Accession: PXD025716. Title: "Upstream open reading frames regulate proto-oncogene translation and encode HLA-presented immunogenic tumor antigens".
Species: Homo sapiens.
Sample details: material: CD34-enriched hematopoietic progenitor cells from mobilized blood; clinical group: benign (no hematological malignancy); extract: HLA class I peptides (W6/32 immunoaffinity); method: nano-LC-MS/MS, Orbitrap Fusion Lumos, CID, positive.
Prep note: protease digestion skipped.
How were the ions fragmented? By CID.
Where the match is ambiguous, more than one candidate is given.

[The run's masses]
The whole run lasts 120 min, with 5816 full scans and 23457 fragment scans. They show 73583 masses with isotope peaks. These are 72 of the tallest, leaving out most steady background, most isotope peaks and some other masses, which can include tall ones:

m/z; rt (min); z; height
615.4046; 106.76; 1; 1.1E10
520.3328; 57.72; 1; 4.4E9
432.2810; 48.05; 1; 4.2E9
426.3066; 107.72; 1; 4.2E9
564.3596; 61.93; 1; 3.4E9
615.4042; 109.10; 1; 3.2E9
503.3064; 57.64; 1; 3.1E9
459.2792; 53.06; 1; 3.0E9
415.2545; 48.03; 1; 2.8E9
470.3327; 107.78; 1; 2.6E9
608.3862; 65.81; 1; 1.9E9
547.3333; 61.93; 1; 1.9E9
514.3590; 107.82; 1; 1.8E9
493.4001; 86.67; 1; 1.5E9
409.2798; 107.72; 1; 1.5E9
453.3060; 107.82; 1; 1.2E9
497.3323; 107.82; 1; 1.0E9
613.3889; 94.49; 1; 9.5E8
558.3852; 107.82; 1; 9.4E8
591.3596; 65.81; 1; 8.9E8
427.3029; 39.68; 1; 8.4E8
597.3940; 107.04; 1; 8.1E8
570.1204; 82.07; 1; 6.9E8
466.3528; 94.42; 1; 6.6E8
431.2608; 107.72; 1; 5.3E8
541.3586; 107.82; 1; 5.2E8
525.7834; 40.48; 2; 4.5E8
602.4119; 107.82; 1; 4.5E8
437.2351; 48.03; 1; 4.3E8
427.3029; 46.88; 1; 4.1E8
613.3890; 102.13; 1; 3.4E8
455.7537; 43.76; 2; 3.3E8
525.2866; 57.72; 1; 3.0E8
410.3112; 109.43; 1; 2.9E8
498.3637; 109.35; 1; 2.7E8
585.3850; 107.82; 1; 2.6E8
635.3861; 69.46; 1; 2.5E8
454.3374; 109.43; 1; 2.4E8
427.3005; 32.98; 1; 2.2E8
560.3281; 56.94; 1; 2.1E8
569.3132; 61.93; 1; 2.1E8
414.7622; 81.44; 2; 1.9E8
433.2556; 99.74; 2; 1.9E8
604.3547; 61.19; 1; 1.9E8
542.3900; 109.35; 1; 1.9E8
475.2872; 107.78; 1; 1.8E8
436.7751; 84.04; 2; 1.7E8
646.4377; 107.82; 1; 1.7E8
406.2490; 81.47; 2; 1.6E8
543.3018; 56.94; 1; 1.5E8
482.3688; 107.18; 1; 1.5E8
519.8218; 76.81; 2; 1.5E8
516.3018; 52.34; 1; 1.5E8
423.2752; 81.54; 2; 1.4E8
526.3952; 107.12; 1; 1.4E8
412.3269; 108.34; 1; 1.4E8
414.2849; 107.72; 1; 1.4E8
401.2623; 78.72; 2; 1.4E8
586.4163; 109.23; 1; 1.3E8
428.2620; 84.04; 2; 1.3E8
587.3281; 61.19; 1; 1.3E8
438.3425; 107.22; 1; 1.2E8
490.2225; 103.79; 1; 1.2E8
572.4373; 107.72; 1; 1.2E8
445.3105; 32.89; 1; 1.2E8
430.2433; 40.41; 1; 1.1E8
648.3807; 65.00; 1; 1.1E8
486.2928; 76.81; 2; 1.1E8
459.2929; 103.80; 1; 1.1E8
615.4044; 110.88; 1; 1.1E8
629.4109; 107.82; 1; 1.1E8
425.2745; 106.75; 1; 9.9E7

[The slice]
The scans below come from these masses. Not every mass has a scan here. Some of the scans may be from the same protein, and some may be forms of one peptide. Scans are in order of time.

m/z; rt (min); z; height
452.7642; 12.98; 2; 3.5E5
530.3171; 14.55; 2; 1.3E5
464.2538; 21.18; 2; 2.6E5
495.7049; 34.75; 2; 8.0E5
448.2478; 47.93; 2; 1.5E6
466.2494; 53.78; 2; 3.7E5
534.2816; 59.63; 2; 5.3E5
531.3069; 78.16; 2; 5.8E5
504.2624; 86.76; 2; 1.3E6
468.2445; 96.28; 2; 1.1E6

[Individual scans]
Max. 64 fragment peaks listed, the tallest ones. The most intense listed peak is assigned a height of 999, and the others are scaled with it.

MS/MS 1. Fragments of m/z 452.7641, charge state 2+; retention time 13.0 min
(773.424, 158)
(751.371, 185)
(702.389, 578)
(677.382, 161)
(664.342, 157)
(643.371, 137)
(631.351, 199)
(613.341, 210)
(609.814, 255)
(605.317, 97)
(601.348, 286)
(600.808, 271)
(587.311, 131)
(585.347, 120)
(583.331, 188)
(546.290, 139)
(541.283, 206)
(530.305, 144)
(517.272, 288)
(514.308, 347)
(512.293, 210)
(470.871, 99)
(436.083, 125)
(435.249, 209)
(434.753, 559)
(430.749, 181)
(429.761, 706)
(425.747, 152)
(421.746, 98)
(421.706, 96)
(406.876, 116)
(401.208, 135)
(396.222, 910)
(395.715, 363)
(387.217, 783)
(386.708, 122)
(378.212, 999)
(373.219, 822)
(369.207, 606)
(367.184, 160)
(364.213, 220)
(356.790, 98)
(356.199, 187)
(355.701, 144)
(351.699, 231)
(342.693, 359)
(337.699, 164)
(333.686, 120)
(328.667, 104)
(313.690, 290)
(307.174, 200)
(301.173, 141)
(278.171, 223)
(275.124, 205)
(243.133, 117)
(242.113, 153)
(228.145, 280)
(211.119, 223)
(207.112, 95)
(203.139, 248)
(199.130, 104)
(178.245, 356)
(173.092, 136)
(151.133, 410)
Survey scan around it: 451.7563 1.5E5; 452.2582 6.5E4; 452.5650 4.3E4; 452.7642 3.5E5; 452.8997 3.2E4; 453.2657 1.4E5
Sequence: ARSKSTAAL
Est. probability: 0.95
Source protein: Ensconsin (MAP7, Q14244)
Explained peaks:
(773.424, 158) b8
(751.371, 185) unassigned
(702.389, 578) b7
(677.382, 161) y7
(664.342, 157) unassigned
(643.371, 137) unassigned
(631.351, 199) b6
(613.341, 210) b6-H2O
(609.814, 255) unassigned
(605.317, 97) unassigned
(601.348, 286) unassigned
(600.808, 271) unassigned
(587.311, 131) unassigned
(585.347, 120) unassigned
(583.331, 188) unassigned
(546.290, 139) unassigned
(541.283, 206) unassigned
(530.305, 144) b5
(517.272, 288) unassigned
(514.308, 347) unassigned
(512.293, 210) b5-H2O
(470.871, 99) unassigned
(436.083, 125) unassigned
(435.249, 209) unassigned
(434.753, 559) unassigned
(430.749, 181) unassigned
(429.761, 706) unassigned
(425.747, 152) unassigned
(421.746, 98) unassigned
(421.706, 96) unassigned
(406.876, 116) unassigned
(401.208, 135) unassigned
(396.222, 910) unassigned
(395.715, 363) unassigned
(387.217, 783) b8^2
(386.708, 122) unassigned
(378.212, 999) b8-H2O^2
(373.219, 822) unassigned
(369.207, 606) unassigned
(367.184, 160) unassigned
(364.213, 220) unassigned
(356.790, 98) unassigned
(356.199, 187) unassigned
(355.701, 144) unassigned
(351.699, 231) b7^2
(342.693, 359) b7-H2O^2
(337.699, 164) unassigned
(333.686, 120) unassigned
(328.667, 104) unassigned
(313.690, 290) unassigned
(307.174, 200) b6-H2O^2
(301.173, 141) unassigned
(278.171, 223) unassigned
(275.124, 205) unassigned
(243.133, 117) unassigned
(242.113, 153) unassigned
(228.145, 280) b2
(211.119, 223) b2-NH3
(207.112, 95) unassigned
(203.139, 248) y2
(199.130, 104) unassigned
(178.245, 356) unassigned
(173.092, 136) unassigned
(151.133, 410) unassigned

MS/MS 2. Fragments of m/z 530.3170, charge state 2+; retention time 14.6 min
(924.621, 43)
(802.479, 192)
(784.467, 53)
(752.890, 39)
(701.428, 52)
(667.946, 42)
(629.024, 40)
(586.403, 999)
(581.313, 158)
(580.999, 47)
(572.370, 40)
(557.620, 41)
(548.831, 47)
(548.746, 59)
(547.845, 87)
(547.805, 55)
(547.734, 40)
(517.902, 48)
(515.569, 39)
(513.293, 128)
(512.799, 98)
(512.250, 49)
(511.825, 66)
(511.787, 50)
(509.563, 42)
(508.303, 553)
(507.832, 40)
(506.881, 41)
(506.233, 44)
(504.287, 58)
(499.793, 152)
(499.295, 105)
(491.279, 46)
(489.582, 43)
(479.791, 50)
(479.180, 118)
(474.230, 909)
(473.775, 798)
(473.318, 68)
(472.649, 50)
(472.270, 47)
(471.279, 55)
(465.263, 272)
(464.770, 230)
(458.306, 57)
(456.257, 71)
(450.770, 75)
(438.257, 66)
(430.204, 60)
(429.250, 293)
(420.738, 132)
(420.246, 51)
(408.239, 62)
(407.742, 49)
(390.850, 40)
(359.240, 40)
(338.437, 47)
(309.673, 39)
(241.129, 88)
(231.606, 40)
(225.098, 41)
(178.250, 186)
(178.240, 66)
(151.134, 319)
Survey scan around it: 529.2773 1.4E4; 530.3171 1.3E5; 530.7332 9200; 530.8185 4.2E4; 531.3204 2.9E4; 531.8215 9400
Sequence: TRTDKVRAL
Est. probability: 0.99
Source protein: Protein transport protein Sec61 subunit alpha isoform 2 (SEC61A2, Q9H9S3) (or a close relative)
Explained peaks:
(924.621, 43) unassigned
(802.479, 192) y7
(784.467, 53) y7-H2O
(752.890, 39) unassigned
(701.428, 52) y6
(667.946, 42) unassigned
(629.024, 40) unassigned
(586.403, 999) y5
(581.313, 158) unassigned
(580.999, 47) unassigned
(572.370, 40) unassigned
(557.620, 41) unassigned
(548.831, 47) unassigned
(548.746, 59) unassigned
(547.845, 87) unassigned
(547.805, 55) unassigned
(547.734, 40) unassigned
(517.902, 48) unassigned
(515.569, 39) unassigned
(513.293, 128) unassigned
(512.799, 98) unassigned
(512.250, 49) unassigned
(511.825, 66) unassigned
(511.787, 50) unassigned
(509.563, 42) unassigned
(508.303, 553) unassigned
(507.832, 40) unassigned
(506.881, 41) unassigned
(506.233, 44) unassigned
(504.287, 58) unassigned
(499.793, 152) unassigned
(499.295, 105) internal-DKVR
(491.279, 46) unassigned
(489.582, 43) unassigned
(479.791, 50) y8^2
(479.180, 118) unassigned
(474.230, 909) b4
(473.775, 798) unassigned
(473.318, 68) unassigned
(472.649, 50) unassigned
(472.270, 47) unassigned
(471.279, 55) y8-NH3^2
(465.263, 272) unassigned
(464.770, 230) b8^2
(458.306, 57) y4
(456.257, 71) b8-NH3^2
(450.770, 75) unassigned
(438.257, 66) unassigned
(430.204, 60) unassigned
(429.250, 293) b7^2
(420.738, 132) b7-NH3^2
(420.246, 51) b7-H2O^2
(408.239, 62) unassigned
(407.742, 49) unassigned
(390.850, 40) unassigned
(359.240, 40) y3
(338.437, 47) unassigned
(309.673, 39) unassigned
(241.129, 88) b2-NH3
(231.606, 40) unassigned
(225.098, 41) unassigned
(178.250, 186) unassigned
(178.240, 66) unassigned
(151.134, 319) unassigned

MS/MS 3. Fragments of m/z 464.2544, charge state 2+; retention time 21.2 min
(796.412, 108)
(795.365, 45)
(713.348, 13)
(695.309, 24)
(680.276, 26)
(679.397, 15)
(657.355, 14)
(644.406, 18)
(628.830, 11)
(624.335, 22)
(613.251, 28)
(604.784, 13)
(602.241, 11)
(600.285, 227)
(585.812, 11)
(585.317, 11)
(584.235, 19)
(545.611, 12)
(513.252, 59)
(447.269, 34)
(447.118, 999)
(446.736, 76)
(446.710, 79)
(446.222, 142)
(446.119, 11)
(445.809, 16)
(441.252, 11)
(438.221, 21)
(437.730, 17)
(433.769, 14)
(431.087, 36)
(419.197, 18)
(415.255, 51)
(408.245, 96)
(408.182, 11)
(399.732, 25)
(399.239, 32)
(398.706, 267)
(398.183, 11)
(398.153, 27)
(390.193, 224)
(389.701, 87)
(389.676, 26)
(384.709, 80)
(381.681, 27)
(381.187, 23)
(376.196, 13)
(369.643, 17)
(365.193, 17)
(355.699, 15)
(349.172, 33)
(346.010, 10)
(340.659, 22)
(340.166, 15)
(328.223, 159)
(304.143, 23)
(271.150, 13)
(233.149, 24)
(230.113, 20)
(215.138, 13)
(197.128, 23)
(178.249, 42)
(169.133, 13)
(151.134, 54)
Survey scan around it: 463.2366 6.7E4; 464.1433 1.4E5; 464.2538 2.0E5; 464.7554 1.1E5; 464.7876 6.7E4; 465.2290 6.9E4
Sequence: NRNQSPVL
Est. probability: 0.99
Source protein: Ribosomal protein S6 kinase alpha-3 (RPS6KA3, P51812)
Explained peaks:
(796.412, 108) b7
(795.365, 45) unassigned
(713.348, 13) unassigned
(695.309, 24) unassigned
(680.276, 26) unassigned
(679.397, 15) unassigned
(657.355, 14) y6
(644.406, 18) unassigned
(628.830, 11) unassigned
(624.335, 22) unassigned
(613.251, 28) unassigned
(604.784, 13) unassigned
(602.241, 11) unassigned
(600.285, 227) b5
(585.812, 11) unassigned
(585.317, 11) unassigned
(584.235, 19) unassigned
(545.611, 12) unassigned
(513.252, 59) b4
(447.269, 34) unassigned
(447.118, 999) unassigned
(446.736, 76) unassigned
(446.710, 79) unassigned
(446.222, 142) unassigned
(446.119, 11) unassigned
(445.809, 16) unassigned
(441.252, 11) unassigned
(438.221, 21) unassigned
(437.730, 17) unassigned
(433.769, 14) unassigned
(431.087, 36) unassigned
(419.197, 18) unassigned
(415.255, 51) y4
(408.245, 96) unassigned
(408.182, 11) unassigned
(399.732, 25) unassigned
(399.239, 32) unassigned
(398.706, 267) b7^2
(398.183, 11) unassigned
(398.153, 27) unassigned
(390.193, 224) b7-NH3^2
(389.701, 87) b7-H2O^2
(389.676, 26) unassigned
(384.709, 80) unassigned
(381.681, 27) unassigned
(381.187, 23) unassigned
(376.196, 13) unassigned
(369.643, 17) unassigned
(365.193, 17) unassigned
(355.699, 15) unassigned
(349.172, 33) b6^2
(346.010, 10) unassigned
(340.659, 22) b6-NH3^2
(340.166, 15) b6-H2O^2
(328.223, 159) y3
(304.143, 23) unassigned
(271.150, 13) b2
(233.149, 24) unassigned
(230.113, 20) unassigned
(215.138, 13) unassigned
(197.128, 23) unassigned
(178.249, 42) unassigned
(169.133, 13) unassigned
(151.134, 54) unassigned

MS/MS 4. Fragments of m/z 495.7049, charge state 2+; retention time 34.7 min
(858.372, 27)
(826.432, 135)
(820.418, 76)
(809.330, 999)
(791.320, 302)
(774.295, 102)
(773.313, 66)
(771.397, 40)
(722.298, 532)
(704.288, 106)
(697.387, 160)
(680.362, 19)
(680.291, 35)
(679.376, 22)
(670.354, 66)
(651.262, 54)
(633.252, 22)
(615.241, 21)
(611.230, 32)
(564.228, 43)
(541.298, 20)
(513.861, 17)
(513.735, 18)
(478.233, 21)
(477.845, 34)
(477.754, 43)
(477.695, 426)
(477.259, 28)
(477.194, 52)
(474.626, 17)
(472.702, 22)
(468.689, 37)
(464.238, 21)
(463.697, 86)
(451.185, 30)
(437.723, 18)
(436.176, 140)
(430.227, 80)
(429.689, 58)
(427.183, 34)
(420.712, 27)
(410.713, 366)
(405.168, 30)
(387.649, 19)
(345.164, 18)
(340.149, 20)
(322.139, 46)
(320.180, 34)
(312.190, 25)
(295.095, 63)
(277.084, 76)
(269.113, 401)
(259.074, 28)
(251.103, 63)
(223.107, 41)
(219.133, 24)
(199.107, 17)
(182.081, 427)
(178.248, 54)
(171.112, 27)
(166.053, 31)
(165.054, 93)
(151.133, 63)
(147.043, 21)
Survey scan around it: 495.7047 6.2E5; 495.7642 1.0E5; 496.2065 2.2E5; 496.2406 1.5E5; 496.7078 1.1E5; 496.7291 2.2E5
Sequence: TPYDSSASY
Est. probability: 0.99
Source protein: DNA-binding protein Ikaros (IKZF1, Q13422)
Explained peaks:
(858.372, 27) unassigned
(826.432, 135) unassigned
(820.418, 76) unassigned
(809.330, 999) b8
(791.320, 302) b8-H2O
(774.295, 102) y7-H2O
(773.313, 66) unassigned
(771.397, 40) unassigned
(722.298, 532) b7
(704.288, 106) b7-H2O
(697.387, 160) unassigned
(680.362, 19) unassigned
(680.291, 35) unassigned
(679.376, 22) unassigned
(670.354, 66) unassigned
(651.262, 54) b6
(633.252, 22) b6-H2O
(615.241, 21) unassigned
(611.230, 32) y6-H2O
(564.228, 43) b5
(541.298, 20) unassigned
(513.861, 17) unassigned
(513.735, 18) unassigned
(478.233, 21) unassigned
(477.845, 34) unassigned
(477.754, 43) unassigned
(477.695, 426) unassigned
(477.259, 28) unassigned
(477.194, 52) b4
(474.626, 17) unassigned
(472.702, 22) unassigned
(468.689, 37) unassigned
(464.238, 21) unassigned
(463.697, 86) unassigned
(451.185, 30) unassigned
(437.723, 18) unassigned
(436.176, 140) unassigned
(430.227, 80) unassigned
(429.689, 58) unassigned
(427.183, 34) y4
(420.712, 27) unassigned
(410.713, 366) unassigned
(405.168, 30) unassigned
(387.649, 19) unassigned
(345.164, 18) unassigned
(340.149, 20) y3
(322.139, 46) y3-H2O
(320.180, 34) unassigned
(312.190, 25) unassigned
(295.095, 63) unassigned
(277.084, 76) unassigned
(269.113, 401) y2
(259.074, 28) unassigned
(251.103, 63) y2-H2O
(223.107, 41) unassigned
(219.133, 24) unassigned
(199.107, 17) b2
(182.081, 427) y1
(178.248, 54) unassigned
(171.112, 27) a2
(166.053, 31) unassigned
(165.054, 93) unassigned
(151.133, 63) unassigned
(147.043, 21) unassigned

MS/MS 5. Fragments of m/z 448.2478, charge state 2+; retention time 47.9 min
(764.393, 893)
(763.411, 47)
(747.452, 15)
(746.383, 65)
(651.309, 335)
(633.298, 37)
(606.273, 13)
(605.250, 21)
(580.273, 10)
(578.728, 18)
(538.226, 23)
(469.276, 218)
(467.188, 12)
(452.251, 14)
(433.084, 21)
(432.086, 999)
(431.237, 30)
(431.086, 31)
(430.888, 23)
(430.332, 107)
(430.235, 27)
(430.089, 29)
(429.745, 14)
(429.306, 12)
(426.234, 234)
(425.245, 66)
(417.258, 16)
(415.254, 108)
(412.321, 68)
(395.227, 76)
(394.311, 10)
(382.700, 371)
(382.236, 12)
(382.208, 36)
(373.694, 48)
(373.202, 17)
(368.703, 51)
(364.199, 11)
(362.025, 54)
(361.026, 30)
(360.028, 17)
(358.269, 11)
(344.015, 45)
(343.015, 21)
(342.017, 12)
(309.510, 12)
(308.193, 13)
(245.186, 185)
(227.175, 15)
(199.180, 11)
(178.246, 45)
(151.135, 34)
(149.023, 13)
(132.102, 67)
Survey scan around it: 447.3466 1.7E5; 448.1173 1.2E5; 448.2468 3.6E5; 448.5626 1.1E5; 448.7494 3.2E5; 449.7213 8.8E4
Sequence: EHAEALLL
Est. probability: 0.99
Source protein: Sterol regulatory element-binding protein 1 (SREBF1, P36956)
Explained peaks:
(764.393, 893) b7
(763.411, 47) unassigned
(747.452, 15) unassigned
(746.383, 65) b7-H2O
(651.309, 335) b6
(633.298, 37) b6-H2O
(606.273, 13) unassigned
(605.250, 21) unassigned
(580.273, 10) unassigned
(578.728, 18) unassigned
(538.226, 23) b5
(469.276, 218) unassigned
(467.188, 12) b4
(452.251, 14) unassigned
(433.084, 21) unassigned
(432.086, 999) unassigned
(431.237, 30) unassigned
(431.086, 31) unassigned
(430.888, 23) unassigned
(430.332, 107) unassigned
(430.235, 27) unassigned
(430.089, 29) unassigned
(429.745, 14) unassigned
(429.306, 12) y4
(426.234, 234) unassigned
(425.245, 66) unassigned
(417.258, 16) unassigned
(415.254, 108) unassigned
(412.321, 68) unassigned
(395.227, 76) unassigned
(394.311, 10) unassigned
(382.700, 371) b7^2
(382.236, 12) unassigned
(382.208, 36) unassigned
(373.694, 48) b7-H2O^2
(373.202, 17) unassigned
(368.703, 51) unassigned
(364.199, 11) unassigned
(362.025, 54) unassigned
(361.026, 30) unassigned
(360.028, 17) unassigned
(358.269, 11) y3
(344.015, 45) unassigned
(343.015, 21) unassigned
(342.017, 12) unassigned
(309.510, 12) unassigned
(308.193, 13) unassigned
(245.186, 185) y2
(227.175, 15) y2-H2O
(199.180, 11) unassigned
(178.246, 45) unassigned
(151.135, 34) unassigned
(149.023, 13) unassigned
(132.102, 67) y1

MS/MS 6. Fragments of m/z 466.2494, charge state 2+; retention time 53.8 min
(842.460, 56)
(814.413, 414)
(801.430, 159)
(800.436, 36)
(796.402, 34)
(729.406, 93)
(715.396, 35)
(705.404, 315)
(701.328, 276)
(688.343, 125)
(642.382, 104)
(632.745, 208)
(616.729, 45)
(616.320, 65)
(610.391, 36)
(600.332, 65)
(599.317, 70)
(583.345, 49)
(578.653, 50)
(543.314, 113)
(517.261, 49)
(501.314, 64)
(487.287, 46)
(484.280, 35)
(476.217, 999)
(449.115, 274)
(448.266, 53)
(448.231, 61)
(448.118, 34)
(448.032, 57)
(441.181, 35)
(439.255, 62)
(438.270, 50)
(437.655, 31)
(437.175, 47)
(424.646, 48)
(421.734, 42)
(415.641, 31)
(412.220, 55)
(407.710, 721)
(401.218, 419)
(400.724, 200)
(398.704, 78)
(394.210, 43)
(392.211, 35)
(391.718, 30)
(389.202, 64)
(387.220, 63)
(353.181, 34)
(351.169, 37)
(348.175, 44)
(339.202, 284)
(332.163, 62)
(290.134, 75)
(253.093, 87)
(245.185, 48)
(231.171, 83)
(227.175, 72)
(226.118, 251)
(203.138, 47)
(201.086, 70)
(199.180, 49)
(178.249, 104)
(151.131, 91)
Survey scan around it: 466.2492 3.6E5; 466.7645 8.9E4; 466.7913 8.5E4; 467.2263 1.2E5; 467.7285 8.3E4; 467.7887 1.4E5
Sequence: ALM(ox)GSPQLV
Est. probability: 0.99
Source protein: Junction plakoglobin (JUP, P14923)
Explained peaks:
(842.460, 56) unassigned
(814.413, 414) b8
(801.430, 159) unassigned
(800.436, 36) unassigned
(796.402, 34) b8-H2O
(729.406, 93) unassigned
(715.396, 35) unassigned
(705.404, 315) unassigned
(701.328, 276) b7
(688.343, 125) unassigned
(642.382, 104) unassigned
(632.745, 208) unassigned
(616.729, 45) unassigned
(616.320, 65) unassigned
(610.391, 36) unassigned
(600.332, 65) y6
(599.317, 70) unassigned
(583.345, 49) unassigned
(578.653, 50) unassigned
(543.314, 113) y5
(517.261, 49) unassigned
(501.314, 64) unassigned
(487.287, 46) unassigned
(484.280, 35) unassigned
(476.217, 999) b5
(449.115, 274) unassigned
(448.266, 53) unassigned
(448.231, 61) unassigned
(448.118, 34) unassigned
(448.032, 57) unassigned
(441.181, 35) unassigned
(439.255, 62) y4-NH3
(438.270, 50) y4-H2O
(437.655, 31) unassigned
(437.175, 47) unassigned
(424.646, 48) unassigned
(421.734, 42) unassigned
(415.641, 31) unassigned
(412.220, 55) b5-CH4SO
(407.710, 721) unassigned
(401.218, 419) unassigned
(400.724, 200) unassigned
(398.704, 78) unassigned
(394.210, 43) unassigned
(392.211, 35) unassigned
(391.718, 30) unassigned
(389.202, 64) unassigned
(387.220, 63) unassigned
(353.181, 34) unassigned
(351.169, 37) unassigned
(348.175, 44) unassigned
(339.202, 284) internal-PQL
(332.163, 62) b3
(290.134, 75) unassigned
(253.093, 87) unassigned
(245.185, 48) unassigned
(231.171, 83) y2
(227.175, 72) unassigned
(226.118, 251) unassigned
(203.138, 47) unassigned
(201.086, 70) unassigned
(199.180, 49) unassigned
(178.249, 104) unassigned
(151.131, 91) unassigned

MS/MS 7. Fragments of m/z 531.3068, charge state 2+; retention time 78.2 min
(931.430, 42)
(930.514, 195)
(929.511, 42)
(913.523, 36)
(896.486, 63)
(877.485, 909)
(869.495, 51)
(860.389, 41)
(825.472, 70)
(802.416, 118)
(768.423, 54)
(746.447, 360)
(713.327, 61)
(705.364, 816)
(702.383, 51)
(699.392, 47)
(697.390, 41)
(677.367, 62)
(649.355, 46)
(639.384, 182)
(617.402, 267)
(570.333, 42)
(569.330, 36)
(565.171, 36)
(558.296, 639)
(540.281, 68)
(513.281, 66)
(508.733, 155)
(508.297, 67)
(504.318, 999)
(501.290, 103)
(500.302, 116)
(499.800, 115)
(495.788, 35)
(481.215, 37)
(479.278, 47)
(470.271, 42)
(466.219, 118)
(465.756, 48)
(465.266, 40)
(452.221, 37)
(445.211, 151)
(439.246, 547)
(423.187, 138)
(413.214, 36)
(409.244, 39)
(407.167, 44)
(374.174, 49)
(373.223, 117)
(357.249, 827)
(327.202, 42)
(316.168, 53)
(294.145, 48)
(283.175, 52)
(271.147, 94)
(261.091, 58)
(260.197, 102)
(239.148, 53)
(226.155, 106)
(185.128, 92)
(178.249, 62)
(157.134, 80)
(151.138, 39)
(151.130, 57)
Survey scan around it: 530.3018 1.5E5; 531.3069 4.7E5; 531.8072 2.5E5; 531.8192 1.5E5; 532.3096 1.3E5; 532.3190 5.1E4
Sequence: ALMELFPKL
Est. probability: 0.99
Source protein: Small subunit processome component 20 homolog (UTP20, O75691)
Explained peaks:
(931.430, 42) unassigned
(930.514, 195) b8
(929.511, 42) unassigned
(913.523, 36) unassigned
(896.486, 63) unassigned
(877.485, 909) y7
(869.495, 51) unassigned
(860.389, 41) unassigned
(825.472, 70) unassigned
(802.416, 118) b7
(768.423, 54) unassigned
(746.447, 360) y6
(713.327, 61) unassigned
(705.364, 816) b6
(702.383, 51) unassigned
(699.392, 47) unassigned
(697.390, 41) unassigned
(677.367, 62) a6
(649.355, 46) unassigned
(639.384, 182) unassigned
(617.402, 267) y5
(570.333, 42) unassigned
(569.330, 36) unassigned
(565.171, 36) unassigned
(558.296, 639) b5
(540.281, 68) b5-H2O
(513.281, 66) unassigned
(508.733, 155) unassigned
(508.297, 67) unassigned
(504.318, 999) y4
(501.290, 103) unassigned
(500.302, 116) unassigned
(499.800, 115) unassigned
(495.788, 35) y8^2
(481.215, 37) unassigned
(479.278, 47) unassigned
(470.271, 42) unassigned
(466.219, 118) unassigned
(465.756, 48) b8^2
(465.266, 40) unassigned
(452.221, 37) unassigned
(445.211, 151) b4
(439.246, 547) y7^2
(423.187, 138) unassigned
(413.214, 36) unassigned
(409.244, 39) unassigned
(407.167, 44) unassigned
(374.174, 49) internal-LME
(373.223, 117) internal-FPK
(357.249, 827) y3
(327.202, 42) unassigned
(316.168, 53) b3
(294.145, 48) unassigned
(283.175, 52) unassigned
(271.147, 94) unassigned
(261.091, 58) internal-ME
(260.197, 102) y2
(239.148, 53) unassigned
(226.155, 106) internal-PK
(185.128, 92) b2
(178.249, 62) unassigned
(157.134, 80) a2
(151.138, 39) unassigned
(151.130, 57) unassigned

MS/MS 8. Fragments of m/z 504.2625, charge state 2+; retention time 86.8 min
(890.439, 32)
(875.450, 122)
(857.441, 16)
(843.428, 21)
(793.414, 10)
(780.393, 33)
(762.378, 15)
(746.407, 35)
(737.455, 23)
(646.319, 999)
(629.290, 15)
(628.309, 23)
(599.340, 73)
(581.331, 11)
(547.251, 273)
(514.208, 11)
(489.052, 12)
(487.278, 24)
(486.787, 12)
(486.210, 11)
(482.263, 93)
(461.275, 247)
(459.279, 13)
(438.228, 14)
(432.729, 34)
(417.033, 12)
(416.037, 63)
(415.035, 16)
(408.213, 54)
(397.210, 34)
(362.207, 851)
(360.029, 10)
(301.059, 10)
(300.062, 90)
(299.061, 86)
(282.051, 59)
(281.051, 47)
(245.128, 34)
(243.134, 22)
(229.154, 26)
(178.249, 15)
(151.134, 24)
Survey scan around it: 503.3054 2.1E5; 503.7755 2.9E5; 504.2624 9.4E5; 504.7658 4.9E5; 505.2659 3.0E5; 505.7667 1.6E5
Sequence: GVQDFVPFV
Est. probability: 0.75
Other possibilities: YNPATVPFV [0.10]
Another sequence also explains some of the peaks.
Source protein: Trafficking protein particle complex subunit 11 (TRAPPC11, Q7Z392), if the peptide is right
Explained peaks, assuming the first:
(890.439, 32) b8
(875.450, 122) unassigned
(857.441, 16) unassigned
(843.428, 21) unassigned
(793.414, 10) unassigned
(780.393, 33) unassigned
(762.378, 15) unassigned
(746.407, 35) unassigned
(737.455, 23) unassigned
(646.319, 999) b6
(629.290, 15) b6-NH3
(628.309, 23) b6-H2O
(599.340, 73) unassigned
(581.331, 11) unassigned
(547.251, 273) b5
(514.208, 11) unassigned
(489.052, 12) unassigned
(487.278, 24) unassigned
(486.787, 12) unassigned
(486.210, 11) unassigned
(482.263, 93) unassigned
(461.275, 247) y4
(459.279, 13) unassigned
(438.228, 14) unassigned
(432.729, 34) unassigned
(417.033, 12) unassigned
(416.037, 63) unassigned
(415.035, 16) unassigned
(408.213, 54) unassigned
(397.210, 34) unassigned
(362.207, 851) y3
(360.029, 10) unassigned
(301.059, 10) unassigned
(300.062, 90) unassigned
(299.061, 86) unassigned
(282.051, 59) unassigned
(281.051, 47) unassigned
(245.128, 34) internal-PF
(243.134, 22) unassigned
(229.154, 26) unassigned
(178.249, 15) unassigned
(151.134, 24) unassigned

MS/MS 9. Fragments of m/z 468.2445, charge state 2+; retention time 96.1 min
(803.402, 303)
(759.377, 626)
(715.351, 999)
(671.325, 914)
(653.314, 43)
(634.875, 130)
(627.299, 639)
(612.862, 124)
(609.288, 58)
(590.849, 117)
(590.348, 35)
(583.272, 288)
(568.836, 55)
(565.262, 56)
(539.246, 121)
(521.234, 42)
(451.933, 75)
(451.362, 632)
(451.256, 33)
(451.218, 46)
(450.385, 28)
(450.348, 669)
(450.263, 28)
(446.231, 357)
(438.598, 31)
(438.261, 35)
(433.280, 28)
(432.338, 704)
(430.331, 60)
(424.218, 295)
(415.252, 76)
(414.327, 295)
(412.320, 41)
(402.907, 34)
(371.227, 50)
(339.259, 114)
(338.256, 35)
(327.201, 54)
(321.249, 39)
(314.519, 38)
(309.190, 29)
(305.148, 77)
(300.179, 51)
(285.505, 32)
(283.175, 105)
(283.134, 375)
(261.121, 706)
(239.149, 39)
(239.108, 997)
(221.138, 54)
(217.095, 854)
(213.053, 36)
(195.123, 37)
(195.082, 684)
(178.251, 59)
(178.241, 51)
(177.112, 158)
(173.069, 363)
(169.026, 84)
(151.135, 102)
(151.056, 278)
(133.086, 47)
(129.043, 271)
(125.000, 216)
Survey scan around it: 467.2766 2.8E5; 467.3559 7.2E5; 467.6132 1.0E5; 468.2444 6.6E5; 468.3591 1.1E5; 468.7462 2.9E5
Sequence: VLNTGADVF
Est. probability: 0.80
Source protein: DNA polymerase theta (POLQ, O75417), if the peptide is right
Explained peaks:
(803.402, 303) unassigned
(759.377, 626) unassigned
(715.351, 999) unassigned
(671.325, 914) b7
(653.314, 43) b7-H2O
(634.875, 130) unassigned
(627.299, 639) unassigned
(612.862, 124) unassigned
(609.288, 58) y6
(590.849, 117) unassigned
(590.348, 35) unassigned
(583.272, 288) unassigned
(568.836, 55) unassigned
(565.262, 56) unassigned
(539.246, 121) unassigned
(521.234, 42) unassigned
(451.933, 75) unassigned
(451.362, 632) unassigned
(451.256, 33) unassigned
(451.218, 46) y4
(450.385, 28) unassigned
(450.348, 669) unassigned
(450.263, 28) unassigned
(446.231, 357) unassigned
(438.598, 31) unassigned
(438.261, 35) unassigned
(433.280, 28) unassigned
(432.338, 704) unassigned
(430.331, 60) unassigned
(424.218, 295) unassigned
(415.252, 76) unassigned
(414.327, 295) unassigned
(412.320, 41) unassigned
(402.907, 34) unassigned
(371.227, 50) unassigned
(339.259, 114) unassigned
(338.256, 35) unassigned
(327.201, 54) b3
(321.249, 39) unassigned
(314.519, 38) unassigned
(309.190, 29) b3-H2O
(305.148, 77) unassigned
(300.179, 51) unassigned
(285.505, 32) unassigned
(283.175, 105) unassigned
(283.134, 375) unassigned
(261.121, 706) unassigned
(239.149, 39) unassigned
(239.108, 997) unassigned
(221.138, 54) unassigned
(217.095, 854) unassigned
(213.053, 36) unassigned
(195.123, 37) unassigned
(195.082, 684) unassigned
(178.251, 59) unassigned
(178.241, 51) unassigned
(177.112, 158) unassigned
(173.069, 363) unassigned
(169.026, 84) unassigned
(151.135, 102) unassigned
(151.056, 278) unassigned
(133.086, 47) unassigned
(129.043, 271) unassigned
(125.000, 216) unassigned

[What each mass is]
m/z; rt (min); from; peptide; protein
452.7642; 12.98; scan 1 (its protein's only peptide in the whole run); ARSKSTAAL; MAP7 (rests on one peptide)
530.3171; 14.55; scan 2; TRTDKVRAL; SEC61A2 (or a close relative)
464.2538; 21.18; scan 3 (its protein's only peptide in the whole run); NRNQSPVL; RPS6KA3 (rests on one peptide)
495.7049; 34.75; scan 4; TPYDSSASY; IKZF1
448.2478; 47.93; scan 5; EHAEALLL; SREBF1
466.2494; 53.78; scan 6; ALM(ox)GSPQLV; JUP
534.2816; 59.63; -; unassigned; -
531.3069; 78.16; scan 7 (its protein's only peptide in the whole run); ALMELFPKL; UTP20 (rests on one peptide)
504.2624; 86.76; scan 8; GVQDFVPFV (uncertain); TRAPPC11, if the peptide is right
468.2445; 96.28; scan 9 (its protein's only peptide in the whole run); VLNTGADVF (uncertain); POLQ, if the peptide is right (rests on one peptide)